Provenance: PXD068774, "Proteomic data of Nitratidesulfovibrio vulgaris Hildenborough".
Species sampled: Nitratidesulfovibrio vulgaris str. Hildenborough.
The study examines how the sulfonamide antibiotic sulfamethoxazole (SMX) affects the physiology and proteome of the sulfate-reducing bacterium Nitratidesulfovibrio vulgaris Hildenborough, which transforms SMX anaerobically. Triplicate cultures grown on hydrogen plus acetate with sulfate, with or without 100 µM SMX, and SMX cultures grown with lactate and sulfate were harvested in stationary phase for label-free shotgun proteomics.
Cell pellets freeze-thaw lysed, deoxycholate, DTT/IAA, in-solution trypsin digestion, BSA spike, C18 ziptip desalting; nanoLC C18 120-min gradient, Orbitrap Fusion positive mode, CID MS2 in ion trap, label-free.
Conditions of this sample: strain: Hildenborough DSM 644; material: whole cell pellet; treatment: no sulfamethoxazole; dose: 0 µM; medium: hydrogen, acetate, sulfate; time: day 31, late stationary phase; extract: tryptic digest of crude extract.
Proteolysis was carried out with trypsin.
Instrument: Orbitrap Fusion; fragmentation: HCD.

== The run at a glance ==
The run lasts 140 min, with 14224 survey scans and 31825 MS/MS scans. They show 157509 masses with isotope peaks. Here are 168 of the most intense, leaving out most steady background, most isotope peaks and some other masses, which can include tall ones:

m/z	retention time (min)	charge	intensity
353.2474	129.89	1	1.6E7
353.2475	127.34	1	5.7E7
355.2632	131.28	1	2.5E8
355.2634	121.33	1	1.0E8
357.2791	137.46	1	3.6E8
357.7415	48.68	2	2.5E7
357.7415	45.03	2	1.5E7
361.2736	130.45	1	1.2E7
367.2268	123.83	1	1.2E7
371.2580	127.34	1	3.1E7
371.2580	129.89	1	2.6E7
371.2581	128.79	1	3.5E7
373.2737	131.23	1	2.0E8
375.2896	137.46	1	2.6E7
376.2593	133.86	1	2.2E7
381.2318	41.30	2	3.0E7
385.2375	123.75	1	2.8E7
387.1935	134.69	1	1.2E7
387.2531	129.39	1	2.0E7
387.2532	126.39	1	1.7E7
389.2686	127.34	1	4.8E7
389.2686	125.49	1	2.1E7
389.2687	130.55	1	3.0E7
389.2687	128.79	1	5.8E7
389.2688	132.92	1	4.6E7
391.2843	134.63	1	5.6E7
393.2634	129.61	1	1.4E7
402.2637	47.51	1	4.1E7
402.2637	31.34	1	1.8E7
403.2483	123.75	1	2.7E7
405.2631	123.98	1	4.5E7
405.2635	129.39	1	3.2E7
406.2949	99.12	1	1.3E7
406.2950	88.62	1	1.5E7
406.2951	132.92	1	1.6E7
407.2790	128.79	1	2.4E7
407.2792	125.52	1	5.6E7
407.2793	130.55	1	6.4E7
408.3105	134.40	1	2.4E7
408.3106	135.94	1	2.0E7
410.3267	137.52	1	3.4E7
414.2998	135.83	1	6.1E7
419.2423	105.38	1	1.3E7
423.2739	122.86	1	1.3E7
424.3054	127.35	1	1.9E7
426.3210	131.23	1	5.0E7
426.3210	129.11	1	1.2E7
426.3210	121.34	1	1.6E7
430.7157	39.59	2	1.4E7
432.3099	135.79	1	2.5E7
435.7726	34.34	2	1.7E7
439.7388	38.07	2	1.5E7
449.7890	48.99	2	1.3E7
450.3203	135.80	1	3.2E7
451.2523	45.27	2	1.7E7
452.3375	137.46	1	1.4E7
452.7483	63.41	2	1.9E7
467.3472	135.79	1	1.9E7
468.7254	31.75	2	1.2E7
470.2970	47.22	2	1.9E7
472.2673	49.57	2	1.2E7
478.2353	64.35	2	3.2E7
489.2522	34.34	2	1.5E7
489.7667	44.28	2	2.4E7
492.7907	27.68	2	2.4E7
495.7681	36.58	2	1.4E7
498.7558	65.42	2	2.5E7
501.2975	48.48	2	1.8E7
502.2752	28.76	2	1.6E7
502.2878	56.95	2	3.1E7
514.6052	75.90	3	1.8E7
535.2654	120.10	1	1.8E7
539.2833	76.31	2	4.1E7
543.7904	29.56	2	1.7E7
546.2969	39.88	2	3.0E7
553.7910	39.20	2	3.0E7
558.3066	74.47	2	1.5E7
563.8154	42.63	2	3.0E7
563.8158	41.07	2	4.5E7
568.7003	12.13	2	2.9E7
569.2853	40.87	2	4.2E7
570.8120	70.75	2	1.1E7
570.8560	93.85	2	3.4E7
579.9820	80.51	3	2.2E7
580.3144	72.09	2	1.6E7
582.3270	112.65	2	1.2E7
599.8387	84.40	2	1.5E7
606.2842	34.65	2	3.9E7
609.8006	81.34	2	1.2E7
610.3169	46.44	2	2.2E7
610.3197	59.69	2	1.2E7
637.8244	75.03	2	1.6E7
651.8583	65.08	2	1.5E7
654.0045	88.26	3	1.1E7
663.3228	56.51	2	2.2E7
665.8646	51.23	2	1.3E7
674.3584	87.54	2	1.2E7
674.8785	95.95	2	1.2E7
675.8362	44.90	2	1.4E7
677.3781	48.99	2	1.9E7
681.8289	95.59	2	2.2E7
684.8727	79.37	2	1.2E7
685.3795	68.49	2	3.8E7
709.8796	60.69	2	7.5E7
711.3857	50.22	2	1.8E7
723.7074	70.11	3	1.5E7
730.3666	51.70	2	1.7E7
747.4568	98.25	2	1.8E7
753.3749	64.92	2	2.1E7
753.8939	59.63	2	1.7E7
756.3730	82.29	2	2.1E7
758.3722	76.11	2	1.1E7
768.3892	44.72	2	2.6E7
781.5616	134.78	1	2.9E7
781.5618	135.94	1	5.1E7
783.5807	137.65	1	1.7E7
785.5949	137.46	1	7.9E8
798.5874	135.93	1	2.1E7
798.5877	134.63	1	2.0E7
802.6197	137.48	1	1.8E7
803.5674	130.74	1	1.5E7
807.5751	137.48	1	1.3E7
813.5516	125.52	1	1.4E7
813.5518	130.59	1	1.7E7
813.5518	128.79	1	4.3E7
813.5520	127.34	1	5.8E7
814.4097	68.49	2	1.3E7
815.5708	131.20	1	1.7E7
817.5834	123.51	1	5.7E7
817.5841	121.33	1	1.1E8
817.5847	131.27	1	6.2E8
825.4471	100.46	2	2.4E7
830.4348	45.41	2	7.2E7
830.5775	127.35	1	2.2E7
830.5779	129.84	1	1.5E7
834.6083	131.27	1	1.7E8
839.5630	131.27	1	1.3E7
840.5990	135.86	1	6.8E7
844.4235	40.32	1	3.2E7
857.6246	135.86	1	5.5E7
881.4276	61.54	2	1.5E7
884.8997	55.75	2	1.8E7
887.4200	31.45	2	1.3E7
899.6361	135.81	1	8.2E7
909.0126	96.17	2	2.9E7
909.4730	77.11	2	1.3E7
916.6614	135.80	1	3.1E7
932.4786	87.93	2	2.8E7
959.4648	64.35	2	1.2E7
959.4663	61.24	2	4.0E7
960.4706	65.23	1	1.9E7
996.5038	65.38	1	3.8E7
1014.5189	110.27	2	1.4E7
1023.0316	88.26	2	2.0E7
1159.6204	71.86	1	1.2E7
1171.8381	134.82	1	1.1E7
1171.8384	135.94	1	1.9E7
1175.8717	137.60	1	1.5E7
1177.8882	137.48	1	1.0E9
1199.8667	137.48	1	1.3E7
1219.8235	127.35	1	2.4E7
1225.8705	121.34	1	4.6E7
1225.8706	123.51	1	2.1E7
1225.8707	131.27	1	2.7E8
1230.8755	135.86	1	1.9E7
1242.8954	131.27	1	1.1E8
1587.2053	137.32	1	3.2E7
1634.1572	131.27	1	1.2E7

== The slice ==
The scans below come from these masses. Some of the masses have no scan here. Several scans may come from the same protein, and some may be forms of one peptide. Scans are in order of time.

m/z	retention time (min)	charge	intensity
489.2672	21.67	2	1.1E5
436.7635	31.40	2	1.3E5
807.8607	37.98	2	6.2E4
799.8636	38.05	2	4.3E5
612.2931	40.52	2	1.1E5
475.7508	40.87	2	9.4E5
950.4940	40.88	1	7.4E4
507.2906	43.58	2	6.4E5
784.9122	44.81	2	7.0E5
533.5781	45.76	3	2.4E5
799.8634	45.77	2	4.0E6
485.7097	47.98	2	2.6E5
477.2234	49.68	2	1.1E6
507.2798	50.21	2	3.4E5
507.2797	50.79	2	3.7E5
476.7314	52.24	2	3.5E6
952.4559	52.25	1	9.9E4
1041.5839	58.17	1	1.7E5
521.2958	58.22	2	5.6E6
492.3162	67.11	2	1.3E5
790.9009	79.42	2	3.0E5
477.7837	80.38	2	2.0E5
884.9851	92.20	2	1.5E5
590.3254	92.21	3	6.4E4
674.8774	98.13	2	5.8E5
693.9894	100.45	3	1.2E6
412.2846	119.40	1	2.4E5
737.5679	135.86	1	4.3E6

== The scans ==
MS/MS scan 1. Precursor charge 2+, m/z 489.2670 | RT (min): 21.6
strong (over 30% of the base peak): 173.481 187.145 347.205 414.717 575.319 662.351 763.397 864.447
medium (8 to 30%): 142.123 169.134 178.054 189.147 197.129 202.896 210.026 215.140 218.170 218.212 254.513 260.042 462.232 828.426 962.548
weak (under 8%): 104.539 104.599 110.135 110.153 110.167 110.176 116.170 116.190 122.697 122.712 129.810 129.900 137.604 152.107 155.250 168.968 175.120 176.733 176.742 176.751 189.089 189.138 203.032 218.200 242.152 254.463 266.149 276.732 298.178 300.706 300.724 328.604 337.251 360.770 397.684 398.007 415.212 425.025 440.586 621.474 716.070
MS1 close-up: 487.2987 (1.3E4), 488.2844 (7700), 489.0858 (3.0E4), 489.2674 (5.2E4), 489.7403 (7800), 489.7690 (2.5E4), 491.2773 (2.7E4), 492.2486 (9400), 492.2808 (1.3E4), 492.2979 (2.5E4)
Peak labels:
- 175.120: y1 +R
- 347.205: y3 +AT
- 462.232: y4 +D
- 575.319: y5 +L
- 662.351: y6 +S
- 763.397: y7 +T
- 864.447: y8 +T
- 215.140: b2 +LT
- 197.129: b2-H2O
- 298.178: b3-H2O
- 187.145: a2
- 189.089: int TS
Peptide: LTTSLDATR (prob. 99%)
From: Diadenylate cyclase (dacA, Q72CK3)

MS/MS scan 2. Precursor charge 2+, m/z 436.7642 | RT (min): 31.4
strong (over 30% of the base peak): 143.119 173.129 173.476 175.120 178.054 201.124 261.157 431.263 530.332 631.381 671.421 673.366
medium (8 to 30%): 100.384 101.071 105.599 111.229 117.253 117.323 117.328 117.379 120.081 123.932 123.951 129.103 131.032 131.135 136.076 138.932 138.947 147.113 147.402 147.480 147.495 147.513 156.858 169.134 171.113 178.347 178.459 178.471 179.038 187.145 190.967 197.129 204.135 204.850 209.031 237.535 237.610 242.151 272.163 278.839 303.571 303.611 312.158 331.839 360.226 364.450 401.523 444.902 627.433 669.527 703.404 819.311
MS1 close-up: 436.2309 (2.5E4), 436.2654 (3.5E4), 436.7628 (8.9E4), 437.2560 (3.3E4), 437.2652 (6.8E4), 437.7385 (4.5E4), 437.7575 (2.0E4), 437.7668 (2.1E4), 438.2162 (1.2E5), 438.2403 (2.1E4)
Peak labels:
- 147.113: y1 +K
- 204.135: y2 +G
- 261.157: y3 +G
- 360.226: y4 +V
- 431.263: y5 +A
- 530.332: y6 +V
- 631.381: y7 +T
- 242.151: b3 +GAI
- 129.103: y1-H2O
- 101.071: a2
- 272.163: int TVA
Peptide: GAITVAVGGK (prob. 99%)
From: Diadenylate cyclase (dacA, Q72CK3)

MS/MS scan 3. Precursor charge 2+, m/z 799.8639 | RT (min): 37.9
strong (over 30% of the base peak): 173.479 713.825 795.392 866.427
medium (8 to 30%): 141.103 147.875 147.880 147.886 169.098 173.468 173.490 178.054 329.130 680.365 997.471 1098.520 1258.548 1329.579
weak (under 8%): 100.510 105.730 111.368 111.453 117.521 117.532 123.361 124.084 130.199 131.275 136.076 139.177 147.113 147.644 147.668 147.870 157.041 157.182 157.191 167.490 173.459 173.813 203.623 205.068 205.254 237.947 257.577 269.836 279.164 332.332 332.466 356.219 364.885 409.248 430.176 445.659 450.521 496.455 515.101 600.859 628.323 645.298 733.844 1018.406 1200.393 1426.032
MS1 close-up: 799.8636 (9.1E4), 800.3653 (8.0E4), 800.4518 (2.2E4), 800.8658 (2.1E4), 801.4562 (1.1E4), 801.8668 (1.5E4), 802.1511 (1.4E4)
Peak labels:
- 147.113: y1 +K
- 409.248: y3 +YV
- 680.365: y6 +GVD
- 795.392: y7 +D
- 866.427: y8 +A
- 997.471: y9 +M
- 1098.520: y10 +T
- 1258.548: y11 +C(+57.02)
- 1329.579: y12 +A
- 713.825: y13^2 +P
- 329.130: int PAC(+57.02)
- 430.176: int TPAC(+57.02)
- 136.076: imm(Y)
Peptide: ATPAC(+57.02)TMADGVDYVK (prob. 99%)
From: Carbon starvation protein A, putative (DVU_0599, Q72EH9)

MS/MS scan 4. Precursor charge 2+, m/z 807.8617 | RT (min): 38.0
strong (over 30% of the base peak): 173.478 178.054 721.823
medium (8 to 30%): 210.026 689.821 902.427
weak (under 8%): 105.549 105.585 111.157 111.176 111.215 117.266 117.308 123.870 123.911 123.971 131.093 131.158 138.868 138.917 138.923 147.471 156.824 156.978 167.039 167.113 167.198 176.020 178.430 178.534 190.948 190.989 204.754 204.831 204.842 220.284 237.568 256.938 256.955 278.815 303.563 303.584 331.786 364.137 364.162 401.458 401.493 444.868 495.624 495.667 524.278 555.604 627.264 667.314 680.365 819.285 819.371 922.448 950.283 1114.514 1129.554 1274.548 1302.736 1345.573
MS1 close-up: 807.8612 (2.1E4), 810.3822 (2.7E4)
Against scan 3, the neutral mass is about 16.00 Da heavier. Recurring here: scan 3's y6. Shifted by that mass, divided by the ion's charge: that scan's y10 to 1114.514, y11 to 1274.548, y12 to 1345.573, y13^2 to 721.823.
Peak labels:
- 524.278: y4
- 680.365: y6 +GV
- 1114.514: y10
- 1274.548: y11 +C(+57.02)
- 1345.573: y12 +A
- 721.823: y13^2 +P
- 689.821: y13-CH4SO^2
Peptide: ATPAC(+57.02)TM(+15.99)ADGVDYVK (prob. 90%)
From: Carbon starvation protein A, putative (DVU_0599, Q72EH9)

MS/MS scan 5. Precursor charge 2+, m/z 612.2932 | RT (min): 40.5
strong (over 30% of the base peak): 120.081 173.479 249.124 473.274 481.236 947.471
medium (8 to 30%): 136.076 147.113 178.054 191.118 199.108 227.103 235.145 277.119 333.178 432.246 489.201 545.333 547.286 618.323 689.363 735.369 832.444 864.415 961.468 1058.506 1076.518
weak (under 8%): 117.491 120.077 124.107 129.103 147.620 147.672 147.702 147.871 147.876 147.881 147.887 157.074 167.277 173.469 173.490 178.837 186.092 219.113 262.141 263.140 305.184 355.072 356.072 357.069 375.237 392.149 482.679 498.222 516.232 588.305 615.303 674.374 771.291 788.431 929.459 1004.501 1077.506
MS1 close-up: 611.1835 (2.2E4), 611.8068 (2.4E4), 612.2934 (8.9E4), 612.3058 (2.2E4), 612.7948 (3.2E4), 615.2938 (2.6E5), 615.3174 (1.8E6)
Peak labels:
- 147.113: y1 +K
- 262.141: y2 +D
- 333.178: y3 +A
- 432.246: y4 +V
- 545.333: y5 +L
- 674.374: y6 +E
- 832.444: y8 +GT
- 947.471: y9 +D
- 1076.518: y10 +E
- 277.119: b2 +FE
- 392.149: b3 +D
- 129.103: y1-H2O
- 929.459: y9-H2O
- 1058.506: y10-H2O
- 249.124: a2
- 120.081: imm(F)
Peptide: FEDGTELVADK (prob. 99%)
From: 2-oxoglutarate dehydrogenase, E3 component, lipoamide dehydrogenase (lpdA, Q72C61)
Probable second peptide in the scan: FATDVAAGDLSR (2+, m/z 611.81): b2 219.113, y3 375.237, y5 547.286, y6 618.323, y7 689.363, y8 788.431, b10 961.468, y10 1004.501

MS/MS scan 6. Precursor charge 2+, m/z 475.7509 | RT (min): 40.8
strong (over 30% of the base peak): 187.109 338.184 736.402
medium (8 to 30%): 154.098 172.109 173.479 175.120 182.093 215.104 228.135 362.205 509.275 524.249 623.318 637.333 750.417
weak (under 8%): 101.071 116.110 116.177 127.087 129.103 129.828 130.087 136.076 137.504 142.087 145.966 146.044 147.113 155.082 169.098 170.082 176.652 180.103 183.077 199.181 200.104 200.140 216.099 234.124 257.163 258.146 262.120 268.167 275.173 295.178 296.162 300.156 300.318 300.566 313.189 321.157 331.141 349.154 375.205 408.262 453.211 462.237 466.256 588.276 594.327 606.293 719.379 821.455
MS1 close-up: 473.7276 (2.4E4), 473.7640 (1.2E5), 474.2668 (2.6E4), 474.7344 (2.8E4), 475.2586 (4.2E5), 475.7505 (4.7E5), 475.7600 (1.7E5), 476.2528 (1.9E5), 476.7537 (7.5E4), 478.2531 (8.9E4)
Peak labels:
- 147.113: y1 +K
- 275.173: y2 +Q
- 362.205: y3 +S
- 509.275: y4 +F
- 623.318: y5 +N
- 736.402: y6 +L
- 215.104: b2 +DV
- 129.103: y1-H2O
- 130.087: y1-NH3
- 257.163: y2-H2O
- 258.146: y2-NH3
- 606.293: y5-NH3
- 719.379: y6-NH3
- 187.109: a2
- 200.140: int LN-CO
- 216.099: int SQ
- 228.135: int LN
- 234.124: int NF-CO
- 262.120: int NF
- 331.141: int NFS-H2O
- 349.154: int NFS
- 375.205: int LNF
- 462.237: int LNFS
- 101.071: imm(Q)
Peptide: DVLNFSQK (prob. 99%)
From: Carbon starvation protein A, putative (DVU_0599, Q72EH9)

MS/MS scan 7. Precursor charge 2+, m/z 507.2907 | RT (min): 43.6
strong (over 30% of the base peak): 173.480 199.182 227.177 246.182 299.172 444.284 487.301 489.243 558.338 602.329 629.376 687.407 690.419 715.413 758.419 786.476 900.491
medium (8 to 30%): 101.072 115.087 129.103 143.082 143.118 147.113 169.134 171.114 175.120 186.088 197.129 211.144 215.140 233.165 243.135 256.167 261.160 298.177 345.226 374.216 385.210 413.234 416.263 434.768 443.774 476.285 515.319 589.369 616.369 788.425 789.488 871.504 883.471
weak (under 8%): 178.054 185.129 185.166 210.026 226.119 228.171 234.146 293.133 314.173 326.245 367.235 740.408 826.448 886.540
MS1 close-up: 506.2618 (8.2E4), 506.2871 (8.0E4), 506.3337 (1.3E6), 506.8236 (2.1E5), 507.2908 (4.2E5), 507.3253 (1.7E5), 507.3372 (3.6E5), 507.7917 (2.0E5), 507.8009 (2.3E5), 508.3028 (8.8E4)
Peak labels:
- 175.120: y1 +R
- 345.226: y3 +GL
- 416.263: y4 +A
- 487.301: y5 +A
- 558.338: y6 +A
- 629.376: y7 +A
- 758.419: y8 +E
- 871.504: y9 +L
- 143.082: b2 +AA
- 256.167: b3 +L
- 385.210: b4 +E
- 740.408: y8-H2O
- 115.087: a2
- 228.171: a3
- 314.173: int ALE
Peptide: AALEAAAAGLR (prob. 99%)
From: 2-oxoglutarate dehydrogenase, E3 component, lipoamide dehydrogenase (lpdA, Q72C61)

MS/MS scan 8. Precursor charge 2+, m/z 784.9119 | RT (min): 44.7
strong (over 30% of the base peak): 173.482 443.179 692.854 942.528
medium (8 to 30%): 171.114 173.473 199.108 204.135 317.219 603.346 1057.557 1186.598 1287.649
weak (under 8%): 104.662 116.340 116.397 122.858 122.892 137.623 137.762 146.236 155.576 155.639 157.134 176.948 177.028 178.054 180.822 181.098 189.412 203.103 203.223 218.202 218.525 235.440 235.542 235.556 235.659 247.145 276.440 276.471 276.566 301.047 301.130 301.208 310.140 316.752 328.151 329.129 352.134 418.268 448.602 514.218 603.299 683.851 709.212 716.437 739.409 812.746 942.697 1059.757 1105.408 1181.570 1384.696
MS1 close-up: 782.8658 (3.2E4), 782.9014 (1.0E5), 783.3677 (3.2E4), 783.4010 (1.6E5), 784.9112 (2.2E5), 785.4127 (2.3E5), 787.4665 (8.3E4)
Peak labels:
- 204.135: y2 +GK
- 317.219: y3 +L
- 418.268: y4 +T
- 603.346: y6 +GQ
- 716.437: y7 +I
- 942.528: y9 +PE
- 1057.557: y10 +D
- 1186.598: y11 +E
- 1287.649: y12 +T
- 1384.696: y13 +P
- 692.854: y13^2
- 683.851: y13-H2O^2
- 157.134: a2
- 171.114: int IG
- 181.098: int PT-H2O
- 199.108: int PT
- 310.140: int PTE-H2O
- 328.151: int PTE
- 443.179: int PTED
Peptide: LAPTEDPEIGQTLGK (prob. 99%)
From: 2-oxoglutarate dehydrogenase, E3 component, lipoamide dehydrogenase (lpdA, Q72C61)

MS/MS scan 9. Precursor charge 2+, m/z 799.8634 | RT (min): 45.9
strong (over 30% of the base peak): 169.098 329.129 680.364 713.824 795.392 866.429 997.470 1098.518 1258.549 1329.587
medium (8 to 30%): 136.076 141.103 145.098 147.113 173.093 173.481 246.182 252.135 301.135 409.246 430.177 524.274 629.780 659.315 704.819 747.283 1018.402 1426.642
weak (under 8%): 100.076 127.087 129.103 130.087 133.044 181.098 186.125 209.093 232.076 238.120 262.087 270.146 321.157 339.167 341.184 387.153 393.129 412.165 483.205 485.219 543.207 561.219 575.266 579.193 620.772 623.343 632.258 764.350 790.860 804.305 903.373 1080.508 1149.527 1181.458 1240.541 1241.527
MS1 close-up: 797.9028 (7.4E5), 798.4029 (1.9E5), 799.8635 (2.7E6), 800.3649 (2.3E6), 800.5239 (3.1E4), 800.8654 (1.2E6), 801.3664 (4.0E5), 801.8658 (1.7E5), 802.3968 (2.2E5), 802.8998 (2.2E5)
The same precursor as scan 3, but 8 min later. Shared peaks include that scan's y6, y7, y8, y9, y10, y11, y12 and y13^2.
Peak labels:
- 147.113: y1 +K
- 246.182: y2 +V
- 409.246: y3 +Y
- 524.274: y4 +D
- 623.343: y5 +V
- 680.364: y6 +G
- 795.392: y7 +D
- 866.429: y8 +A
- 997.470: y9 +M
- 1098.518: y10 +T
- 1258.549: y11 +C(+57.02)
- 629.780: y11^2
- 1329.587: y12 +A
- 1426.642: y13 +P
- 713.824: y13^2
- 764.350: y14^2 +T
- 173.093: b2 +AT
- 270.146: b3 +P
- 341.184: b4 +A
- 129.103: y1-H2O
- 130.087: y1-NH3
- 1080.508: y10-H2O
- 1240.541: y11-H2O
- 1241.527: y11-NH3
- 620.772: y11-H2O^2
- 704.819: y13-H2O^2
- 252.135: b3-H2O
- 483.205: b5-H2O
- 145.098: a2
- 790.860: precursor-H2O^2
- 141.103: int PA-CO
- 169.098: int PA
- 232.076: int AC(+57.02)
- 262.087: int C(+57.02)T
- 329.129: int PAC(+57.02)
- 387.153: int DGVD
- 393.129: int C(+57.02)TM
- 430.177: int TPAC(+57.02)
- 561.219: int PAC(+57.02)TM
- 632.258: int PAC(+57.02)TMA
- 133.044: imm(C(cam))
- 136.076: imm(Y)
Peptide: ATPAC(+57.02)TMADGVDYVK (prob. 99%)
From: Carbon starvation protein A, putative (DVU_0599, Q72EH9)

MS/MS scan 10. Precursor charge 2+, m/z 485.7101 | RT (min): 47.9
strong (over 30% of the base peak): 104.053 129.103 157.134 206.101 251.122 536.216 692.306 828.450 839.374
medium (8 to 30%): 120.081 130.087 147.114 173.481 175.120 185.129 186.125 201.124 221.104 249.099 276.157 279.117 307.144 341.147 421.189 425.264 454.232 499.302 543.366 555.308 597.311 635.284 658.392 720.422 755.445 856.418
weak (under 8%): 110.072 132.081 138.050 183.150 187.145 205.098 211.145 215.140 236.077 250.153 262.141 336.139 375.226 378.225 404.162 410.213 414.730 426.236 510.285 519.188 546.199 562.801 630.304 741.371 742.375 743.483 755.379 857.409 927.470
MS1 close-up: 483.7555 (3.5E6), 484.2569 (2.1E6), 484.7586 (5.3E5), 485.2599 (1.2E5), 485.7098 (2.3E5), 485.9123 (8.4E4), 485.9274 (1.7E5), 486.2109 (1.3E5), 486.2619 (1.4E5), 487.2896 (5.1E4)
Peak labels:
- 147.114: y1 +K
- 307.144: y2 +C(+57.02)
- 421.189: y3 +N
- 536.216: y4 +D
- 635.284: y5 +V
- 692.306: y6 +G
- 839.374: y7 +F
- 279.117: b2 +MF
- 336.139: b3 +G
- 129.103: y1-H2O
- 130.087: y1-NH3
- 404.162: y3-NH3
- 519.188: y4-NH3
- 251.122: a2
- 205.098: int FG
- 104.053: imm(M)
- 120.081: imm(F)
Peptide: MFGVDNC(+57.02)K (prob. 99%)
From: a variant or close relative of Carbon starvation protein A, putative (DVU_0599, Q72EH9)

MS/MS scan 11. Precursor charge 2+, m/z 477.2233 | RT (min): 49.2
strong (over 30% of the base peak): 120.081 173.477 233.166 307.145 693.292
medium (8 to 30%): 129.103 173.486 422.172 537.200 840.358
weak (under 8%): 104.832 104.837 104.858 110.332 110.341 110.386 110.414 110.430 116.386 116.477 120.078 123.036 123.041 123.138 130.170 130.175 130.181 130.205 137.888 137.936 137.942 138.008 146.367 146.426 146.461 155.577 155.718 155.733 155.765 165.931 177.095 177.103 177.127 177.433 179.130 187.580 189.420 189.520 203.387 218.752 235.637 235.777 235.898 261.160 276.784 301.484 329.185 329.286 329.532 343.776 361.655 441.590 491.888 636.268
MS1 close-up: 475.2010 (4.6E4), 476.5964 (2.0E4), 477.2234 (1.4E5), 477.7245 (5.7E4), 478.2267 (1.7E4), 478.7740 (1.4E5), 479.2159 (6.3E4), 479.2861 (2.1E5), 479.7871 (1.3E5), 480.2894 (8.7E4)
Peak labels:
- 307.145: y2 +C(+57.02)K
- 422.172: y3 +N(+0.98)
- 537.200: y4 +D
- 636.268: y5 +V
- 693.292: y6 +G
- 840.358: y7 +F
- 261.160: b2 +LF
- 129.103: y1-H2O
- 233.166: a2
- 120.081: imm(F)
Peptide: LFGVDN(+0.98)C(+57.02)K (prob. 99%)
From: Carbon starvation protein A, putative (DVU_0599, Q72EH9)

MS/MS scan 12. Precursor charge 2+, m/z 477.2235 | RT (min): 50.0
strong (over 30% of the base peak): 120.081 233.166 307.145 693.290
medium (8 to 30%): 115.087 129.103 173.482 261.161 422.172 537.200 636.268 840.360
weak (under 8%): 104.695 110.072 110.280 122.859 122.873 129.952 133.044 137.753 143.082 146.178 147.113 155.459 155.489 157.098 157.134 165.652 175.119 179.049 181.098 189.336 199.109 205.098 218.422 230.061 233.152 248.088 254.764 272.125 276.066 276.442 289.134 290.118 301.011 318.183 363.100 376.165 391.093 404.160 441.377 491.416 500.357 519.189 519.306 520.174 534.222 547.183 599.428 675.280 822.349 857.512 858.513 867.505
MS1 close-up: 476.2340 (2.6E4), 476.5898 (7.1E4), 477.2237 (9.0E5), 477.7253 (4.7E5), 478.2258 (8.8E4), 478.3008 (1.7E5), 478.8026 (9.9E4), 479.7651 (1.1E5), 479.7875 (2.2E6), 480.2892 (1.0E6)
The same precursor as scan 11. Recurring here: that scan's b2, y2, y3, y4, y5, y6 and y7.
Peak labels:
- 147.113: y1 +K
- 307.145: y2 +C(+57.02)
- 422.172: y3 +N(+0.98)
- 537.200: y4 +D
- 636.268: y5 +V
- 693.290: y6 +G
- 840.360: y7 +F
- 261.161: b2 +LF
- 318.183: b3 +G
- 129.103: y1-H2O
- 289.134: y2-H2O
- 290.118: y2-NH3
- 404.160: y3-H2O
- 519.189: y4-H2O
- 520.174: y4-NH3
- 675.280: y6-H2O
- 822.349: y7-H2O
- 233.166: a2
- 157.098: int GV
- 205.098: int FG
- 272.125: int GVD
- 276.066: int N(+0.98)C(+57.02)
- 391.093: int DN(+0.98)C(+57.02)
- 120.081: imm(F)
- 133.044: imm(C(cam))
Peptide: LFGVDN(+0.98)C(+57.02)K (prob. 99%)
From: Carbon starvation protein A, putative (DVU_0599, Q72EH9)

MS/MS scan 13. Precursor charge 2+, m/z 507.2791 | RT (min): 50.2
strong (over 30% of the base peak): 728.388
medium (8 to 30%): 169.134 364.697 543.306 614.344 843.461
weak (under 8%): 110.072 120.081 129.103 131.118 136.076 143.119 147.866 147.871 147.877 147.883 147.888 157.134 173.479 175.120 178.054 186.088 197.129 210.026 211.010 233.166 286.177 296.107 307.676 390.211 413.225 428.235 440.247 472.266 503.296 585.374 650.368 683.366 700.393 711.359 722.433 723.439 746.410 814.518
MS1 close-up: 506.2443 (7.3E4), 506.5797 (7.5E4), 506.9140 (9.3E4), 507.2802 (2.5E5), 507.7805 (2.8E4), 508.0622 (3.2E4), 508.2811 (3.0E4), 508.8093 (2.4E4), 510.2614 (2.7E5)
Peak labels:
- 286.177: y3 +PVA
- 472.266: b4
- 543.306: b5 +A
- 614.344: b6 +A
- 307.676: b6^2
- 728.388: b7 +N
- 364.697: b7^2
- 413.225: b8^2 +P
- 711.359: b7-NH3
- 700.393: a7
- 169.134: int PV-CO
- 186.088: int AN
- 197.129: int PV
- 120.081: imm(F)
Peptide: RPAFAANPVA (prob. 98%)
From: a variant or close relative of Carbon starvation protein A, putative (DVU_0599, Q72EH9)

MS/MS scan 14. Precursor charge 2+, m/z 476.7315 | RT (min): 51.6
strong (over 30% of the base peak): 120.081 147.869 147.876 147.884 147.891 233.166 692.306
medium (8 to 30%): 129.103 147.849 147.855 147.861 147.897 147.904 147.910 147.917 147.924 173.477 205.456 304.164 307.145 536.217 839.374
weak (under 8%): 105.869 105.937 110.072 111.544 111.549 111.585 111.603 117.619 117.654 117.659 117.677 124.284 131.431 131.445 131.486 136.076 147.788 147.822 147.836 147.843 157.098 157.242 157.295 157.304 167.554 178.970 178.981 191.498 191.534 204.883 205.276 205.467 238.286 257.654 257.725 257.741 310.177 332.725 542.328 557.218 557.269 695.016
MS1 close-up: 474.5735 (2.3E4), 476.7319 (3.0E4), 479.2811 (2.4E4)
Compared with scan 11, this peptide measures about 0.98 Da lighter. Shared peaks include scan 11's y2. Shifted by that mass: that scan's y4 to 536.217, y6 to 692.306, y7 to 839.374.
Peak labels:
- 307.145: y2 +C(+57.02)K
- 536.217: y4 +DN
- 692.306: y6 +GV
- 839.374: y7 +F
- 129.103: y1-H2O
- 233.166: a2
- 304.164: int FGV
- 120.081: imm(F)
Peptide: LFGVDNC(+57.02)K (prob. 98%)
From: Carbon starvation protein A, putative (DVU_0599, Q72EH9)

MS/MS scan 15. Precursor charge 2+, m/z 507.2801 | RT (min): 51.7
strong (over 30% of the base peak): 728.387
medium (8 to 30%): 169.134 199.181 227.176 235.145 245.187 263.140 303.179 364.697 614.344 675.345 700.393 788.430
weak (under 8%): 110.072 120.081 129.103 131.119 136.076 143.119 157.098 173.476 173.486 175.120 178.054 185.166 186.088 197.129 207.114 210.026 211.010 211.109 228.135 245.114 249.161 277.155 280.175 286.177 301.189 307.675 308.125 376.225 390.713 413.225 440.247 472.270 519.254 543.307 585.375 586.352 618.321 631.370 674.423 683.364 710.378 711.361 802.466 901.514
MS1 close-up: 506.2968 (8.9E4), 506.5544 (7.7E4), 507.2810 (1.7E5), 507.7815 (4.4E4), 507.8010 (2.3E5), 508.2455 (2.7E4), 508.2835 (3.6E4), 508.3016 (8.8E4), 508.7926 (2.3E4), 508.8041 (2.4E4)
Same precursor as scan 13, but 2 min later. Recurring here: that scan's b4, b5, b6, b6^2, b7, b7^2, b8^2 and y3.
Peak labels:
- 286.177: y3 +PVA
- 472.270: b4
- 543.307: b5 +A
- 614.344: b6 +A
- 307.675: b6^2
- 728.387: b7 +N
- 364.697: b7^2
- 413.225: b8^2 +P
- 710.378: b7-H2O
- 711.361: b7-NH3
- 586.352: a6
- 700.393: a7
- 120.081: imm(F)
Peptide: RPAFAANPVA (prob. 99%)
From: a variant or close relative of Carbon starvation protein A, putative (DVU_0599, Q72EH9)
Probable second peptide in the scan: LLLGVTDQR (2+, m/z 507.80): y1 175.120, b2 227.176, y2 303.179, y4 519.254, y5 618.321, y6 675.345, y7 788.430, y8 901.514

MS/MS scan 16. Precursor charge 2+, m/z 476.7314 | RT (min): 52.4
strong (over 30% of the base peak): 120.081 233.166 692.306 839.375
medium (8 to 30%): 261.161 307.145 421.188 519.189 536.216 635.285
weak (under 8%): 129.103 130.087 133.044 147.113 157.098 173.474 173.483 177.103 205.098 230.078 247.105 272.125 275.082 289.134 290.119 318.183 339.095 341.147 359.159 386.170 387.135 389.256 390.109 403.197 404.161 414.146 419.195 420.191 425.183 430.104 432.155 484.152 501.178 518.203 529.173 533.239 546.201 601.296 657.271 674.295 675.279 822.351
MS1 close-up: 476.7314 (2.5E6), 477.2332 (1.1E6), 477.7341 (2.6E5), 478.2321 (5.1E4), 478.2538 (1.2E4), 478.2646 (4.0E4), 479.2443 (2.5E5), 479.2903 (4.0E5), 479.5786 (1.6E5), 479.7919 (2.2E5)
Same precursor as scan 14. Shared peaks include scan 14's y2, y4, y6 and y7.
Peak labels:
- 147.113: y1 +K
- 307.145: y2 +C(+57.02)
- 421.188: y3 +N
- 536.216: y4 +D
- 635.285: y5 +V
- 692.306: y6 +G
- 839.375: y7 +F
- 420.191: y7^2
- 261.161: b2 +LF
- 318.183: b3 +G
- 129.103: y1-H2O
- 130.087: y1-NH3
- 289.134: y2-H2O
- 290.119: y2-NH3
- 404.161: y3-NH3
- 518.203: y4-H2O
- 519.189: y4-NH3
- 674.295: y6-H2O
- 675.279: y6-NH3
- 822.351: y7-NH3
- 233.166: a2
- 157.098: int GV
- 177.103: int FG-CO
- 205.098: int FG
- 230.078: int DN
- 272.125: int GVD
- 275.082: int NC(+57.02)
- 386.170: int GVDN
- 390.109: int DNC(+57.02)
- 419.195: int FGVD
- 120.081: imm(F)
- 133.044: imm(C(cam))
Peptide: LFGVDNC(+57.02)K (prob. 99%)
From: Carbon starvation protein A, putative (DVU_0599, Q72EH9)

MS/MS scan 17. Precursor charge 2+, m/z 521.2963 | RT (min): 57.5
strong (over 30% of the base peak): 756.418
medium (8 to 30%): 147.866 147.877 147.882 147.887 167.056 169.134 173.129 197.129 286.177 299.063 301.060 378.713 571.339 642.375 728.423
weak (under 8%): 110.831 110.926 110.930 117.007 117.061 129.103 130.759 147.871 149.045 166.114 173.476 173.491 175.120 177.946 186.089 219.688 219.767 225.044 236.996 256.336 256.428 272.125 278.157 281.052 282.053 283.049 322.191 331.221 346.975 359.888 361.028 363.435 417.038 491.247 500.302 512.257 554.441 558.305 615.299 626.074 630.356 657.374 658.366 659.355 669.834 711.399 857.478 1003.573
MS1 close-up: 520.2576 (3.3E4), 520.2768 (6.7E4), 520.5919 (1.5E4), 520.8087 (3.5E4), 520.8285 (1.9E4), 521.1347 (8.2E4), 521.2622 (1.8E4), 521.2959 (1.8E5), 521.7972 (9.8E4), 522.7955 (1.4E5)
Peak labels:
- 286.177: y3 +PVA
- 500.302: b4
- 571.339: b5 +A
- 642.375: b6 +A
- 756.418: b7 +N
- 378.713: b7^2
- 728.423: a7
Peptide: RPVFAANPVA (prob. 90%)
From: Carbon starvation protein A, putative (DVU_0599, Q72EH9)

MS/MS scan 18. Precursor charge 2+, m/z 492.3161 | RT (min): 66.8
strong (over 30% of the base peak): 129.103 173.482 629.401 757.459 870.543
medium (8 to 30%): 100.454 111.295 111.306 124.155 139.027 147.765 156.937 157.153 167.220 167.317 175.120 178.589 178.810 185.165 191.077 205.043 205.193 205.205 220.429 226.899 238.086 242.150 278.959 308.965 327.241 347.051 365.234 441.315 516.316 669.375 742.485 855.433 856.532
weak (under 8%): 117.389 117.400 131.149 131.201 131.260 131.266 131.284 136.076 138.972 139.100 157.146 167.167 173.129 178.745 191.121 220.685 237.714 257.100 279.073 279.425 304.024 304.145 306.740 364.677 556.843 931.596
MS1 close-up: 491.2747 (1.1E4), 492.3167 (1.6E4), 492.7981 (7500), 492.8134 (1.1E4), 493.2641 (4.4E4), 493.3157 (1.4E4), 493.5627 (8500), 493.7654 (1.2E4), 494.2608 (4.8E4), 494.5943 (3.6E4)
Peak labels:
- 175.120: y1 +R
- 516.316: y4 +VIE
- 629.401: y5 +I
- 742.485: y6 +L
- 870.543: y8 +GA
- 242.150: b3 +IGA
Peptide: IGALIVIER (prob. 99%)
From: Diadenylate cyclase (dacA, Q72CK3)

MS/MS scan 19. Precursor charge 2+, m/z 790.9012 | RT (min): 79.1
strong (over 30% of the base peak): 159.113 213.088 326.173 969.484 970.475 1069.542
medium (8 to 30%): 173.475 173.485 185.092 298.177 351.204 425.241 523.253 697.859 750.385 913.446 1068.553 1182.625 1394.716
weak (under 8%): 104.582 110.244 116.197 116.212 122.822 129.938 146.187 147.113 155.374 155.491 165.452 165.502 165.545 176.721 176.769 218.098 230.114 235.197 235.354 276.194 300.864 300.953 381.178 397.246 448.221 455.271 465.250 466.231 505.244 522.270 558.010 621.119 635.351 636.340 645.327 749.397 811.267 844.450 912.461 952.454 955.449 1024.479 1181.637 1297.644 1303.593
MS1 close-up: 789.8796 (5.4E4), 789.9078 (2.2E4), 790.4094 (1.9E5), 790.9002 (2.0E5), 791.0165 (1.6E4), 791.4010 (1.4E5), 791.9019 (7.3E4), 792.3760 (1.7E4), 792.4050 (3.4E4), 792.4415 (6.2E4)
Peak labels:
- 147.113: y1 +K
- 351.204: y3 +GF
- 466.231: y4 +N(+0.98)
- 523.253: y5 +G
- 636.340: y6 +L
- 750.385: y7 +N
- 913.446: y8 +Y
- 970.475: y9 +G
- 1069.542: y10 +V
- 1182.625: y11 +I
- 1297.644: y12 +D
- 1394.716: y13 +P
- 697.859: y13^2
- 448.221: y4-H2O
- 381.178: b4-H2O
- 159.113: a2
- 326.173: int PDI
- 425.241: int VPDI
- 645.327: int PDIVGY
Peptide: SVPDIVGYNLGN(+0.98)GFK (prob. 85%); alternatively SVPDIVGYN(+0.98)LGNGFK (prob. 5%)
From: Carbon starvation protein A, putative (DVU_0599, Q72EH9)

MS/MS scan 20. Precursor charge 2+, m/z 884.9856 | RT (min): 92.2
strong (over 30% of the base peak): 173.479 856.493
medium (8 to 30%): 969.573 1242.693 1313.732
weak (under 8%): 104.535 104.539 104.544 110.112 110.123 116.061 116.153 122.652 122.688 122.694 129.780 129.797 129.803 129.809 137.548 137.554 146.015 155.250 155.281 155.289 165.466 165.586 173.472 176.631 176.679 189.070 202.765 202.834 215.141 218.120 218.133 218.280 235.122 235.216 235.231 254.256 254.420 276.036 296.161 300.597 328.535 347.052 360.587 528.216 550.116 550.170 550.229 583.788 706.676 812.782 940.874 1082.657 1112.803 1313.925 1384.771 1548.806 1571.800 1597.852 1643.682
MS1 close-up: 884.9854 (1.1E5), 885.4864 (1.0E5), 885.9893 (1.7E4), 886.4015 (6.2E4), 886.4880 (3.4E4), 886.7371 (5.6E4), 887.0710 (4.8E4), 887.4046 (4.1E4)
Peak labels:
- 856.493: y8
- 969.573: y9 +L
- 1082.657: y10 +I
- 1242.693: y11 +C(+57.02)
- 1313.732: y12 +A
- 1384.771: y13 +A
- 296.161: b3-H2O
- 215.141: a2
Peptide: EIAAAAC(+57.02)ILPLAAVTER (prob. 90%)
From: Diadenylate cyclase (dacA, Q72CK3)

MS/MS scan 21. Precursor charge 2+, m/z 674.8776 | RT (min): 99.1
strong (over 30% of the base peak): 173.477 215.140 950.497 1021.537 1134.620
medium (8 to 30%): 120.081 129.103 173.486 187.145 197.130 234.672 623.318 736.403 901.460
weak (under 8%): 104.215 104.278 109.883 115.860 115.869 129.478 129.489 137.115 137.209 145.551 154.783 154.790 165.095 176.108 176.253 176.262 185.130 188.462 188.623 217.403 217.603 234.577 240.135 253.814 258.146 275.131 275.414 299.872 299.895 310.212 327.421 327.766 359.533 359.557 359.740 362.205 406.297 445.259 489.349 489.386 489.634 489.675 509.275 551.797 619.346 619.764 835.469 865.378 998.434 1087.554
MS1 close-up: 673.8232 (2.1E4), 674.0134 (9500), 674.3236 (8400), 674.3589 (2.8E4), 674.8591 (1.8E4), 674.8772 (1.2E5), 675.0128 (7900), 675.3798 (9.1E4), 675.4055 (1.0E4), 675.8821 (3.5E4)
Compared with scan 6, the neutral mass is about 398.25 Da heavier. The peaks in common include that scan's y3, y4, y5 and y6.
Peak labels:
- 362.205: y3 +SQK
- 509.275: y4 +F
- 623.318: y5 +N
- 736.403: y6 +L
- 835.469: y7 +V
- 950.497: y8 +D
- 1021.537: y9 +A
- 1134.620: y10 +I
- 215.140: b2 +LT
- 129.103: y1-H2O
- 258.146: y2-NH3
- 197.130: b2-H2O
- 310.212: b3-H2O
- 187.145: a2
- 120.081: imm(F)
Peptide: LTIADVLNFSQK (prob. 99%)
From: Carbon starvation protein A, putative (DVU_0599, Q72EH9)

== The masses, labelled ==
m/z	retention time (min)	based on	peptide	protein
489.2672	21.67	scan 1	LTTSLDATR	dacA
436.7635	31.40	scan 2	GAITVAVGGK	dacA
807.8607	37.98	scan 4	ATPAC(+57.02)TM(+15.99)ADGVDYVK	Carbon starvation protein A, putative (Q72EH9)
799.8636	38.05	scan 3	ATPAC(+57.02)TMADGVDYVK	Carbon starvation protein A, putative (Q72EH9)
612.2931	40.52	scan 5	FEDGTELVADK	lpdA
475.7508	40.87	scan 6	DVLNFSQK	Carbon starvation protein A, putative (Q72EH9)
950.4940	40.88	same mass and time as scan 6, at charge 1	DVLNFSQK	Carbon starvation protein A, putative (Q72EH9)
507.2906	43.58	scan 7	AALEAAAAGLR	lpdA
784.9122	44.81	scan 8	LAPTEDPEIGQTLGK	lpdA
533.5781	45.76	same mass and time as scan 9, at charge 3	ATPAC(+57.02)TMADGVDYVK	Carbon starvation protein A, putative (Q72EH9)
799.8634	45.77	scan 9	ATPAC(+57.02)TMADGVDYVK	Carbon starvation protein A, putative (Q72EH9)
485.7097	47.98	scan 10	MFGVDNC(+57.02)K	a variant or close relative of Carbon starvation protein A, putative (Q72EH9)
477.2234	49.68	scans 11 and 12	LFGVDN(+0.98)C(+57.02)K	Carbon starvation protein A, putative (Q72EH9)
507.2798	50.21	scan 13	RPAFAANPVA	a variant or close relative of Carbon starvation protein A, putative (Q72EH9)
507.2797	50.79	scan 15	RPAFAANPVA	a variant or close relative of Carbon starvation protein A, putative (Q72EH9)
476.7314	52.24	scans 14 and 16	LFGVDNC(+57.02)K	Carbon starvation protein A, putative (Q72EH9)
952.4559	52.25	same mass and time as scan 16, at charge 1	LFGVDNC(+57.02)K	Carbon starvation protein A, putative (Q72EH9)
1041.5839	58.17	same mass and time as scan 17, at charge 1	RPVFAANPVA	Carbon starvation protein A, putative (Q72EH9)
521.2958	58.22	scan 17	RPVFAANPVA	Carbon starvation protein A, putative (Q72EH9)
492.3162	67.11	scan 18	IGALIVIER	dacA
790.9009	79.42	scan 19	SVPDIVGYNLGN(+0.98)GFK (site uncertain)	Carbon starvation protein A, putative (Q72EH9)
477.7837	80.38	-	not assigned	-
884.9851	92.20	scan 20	EIAAAAC(+57.02)ILPLAAVTER	dacA
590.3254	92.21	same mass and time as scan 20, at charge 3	EIAAAAC(+57.02)ILPLAAVTER	dacA
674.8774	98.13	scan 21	LTIADVLNFSQK	Carbon starvation protein A, putative (Q72EH9)
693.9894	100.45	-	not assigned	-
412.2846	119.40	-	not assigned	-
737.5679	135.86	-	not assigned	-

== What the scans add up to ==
- Scans 1, 2, 18 and 20: 4 peptides of Diadenylate cyclase (dacA, Q72CK3). These scans cover residues 122-130, 174-190 and 219-237 of its 248 residues.
- Scans 3, 4, 6, 9, 10, 11, 12, 13, 14, 15, 16, 17, 19 and 21: 8 peptides of Carbon starvation protein A, putative (DVU_0599, Q72EH9) or of its close relatives.
- Scans 5, 7 and 8: 3 peptides of 2-oxoglutarate dehydrogenase, E3 component, lipoamide dehydrogenase (lpdA, Q72C61). These scans cover residues 17-27, 205-219 and 248-258 of its 456 residues.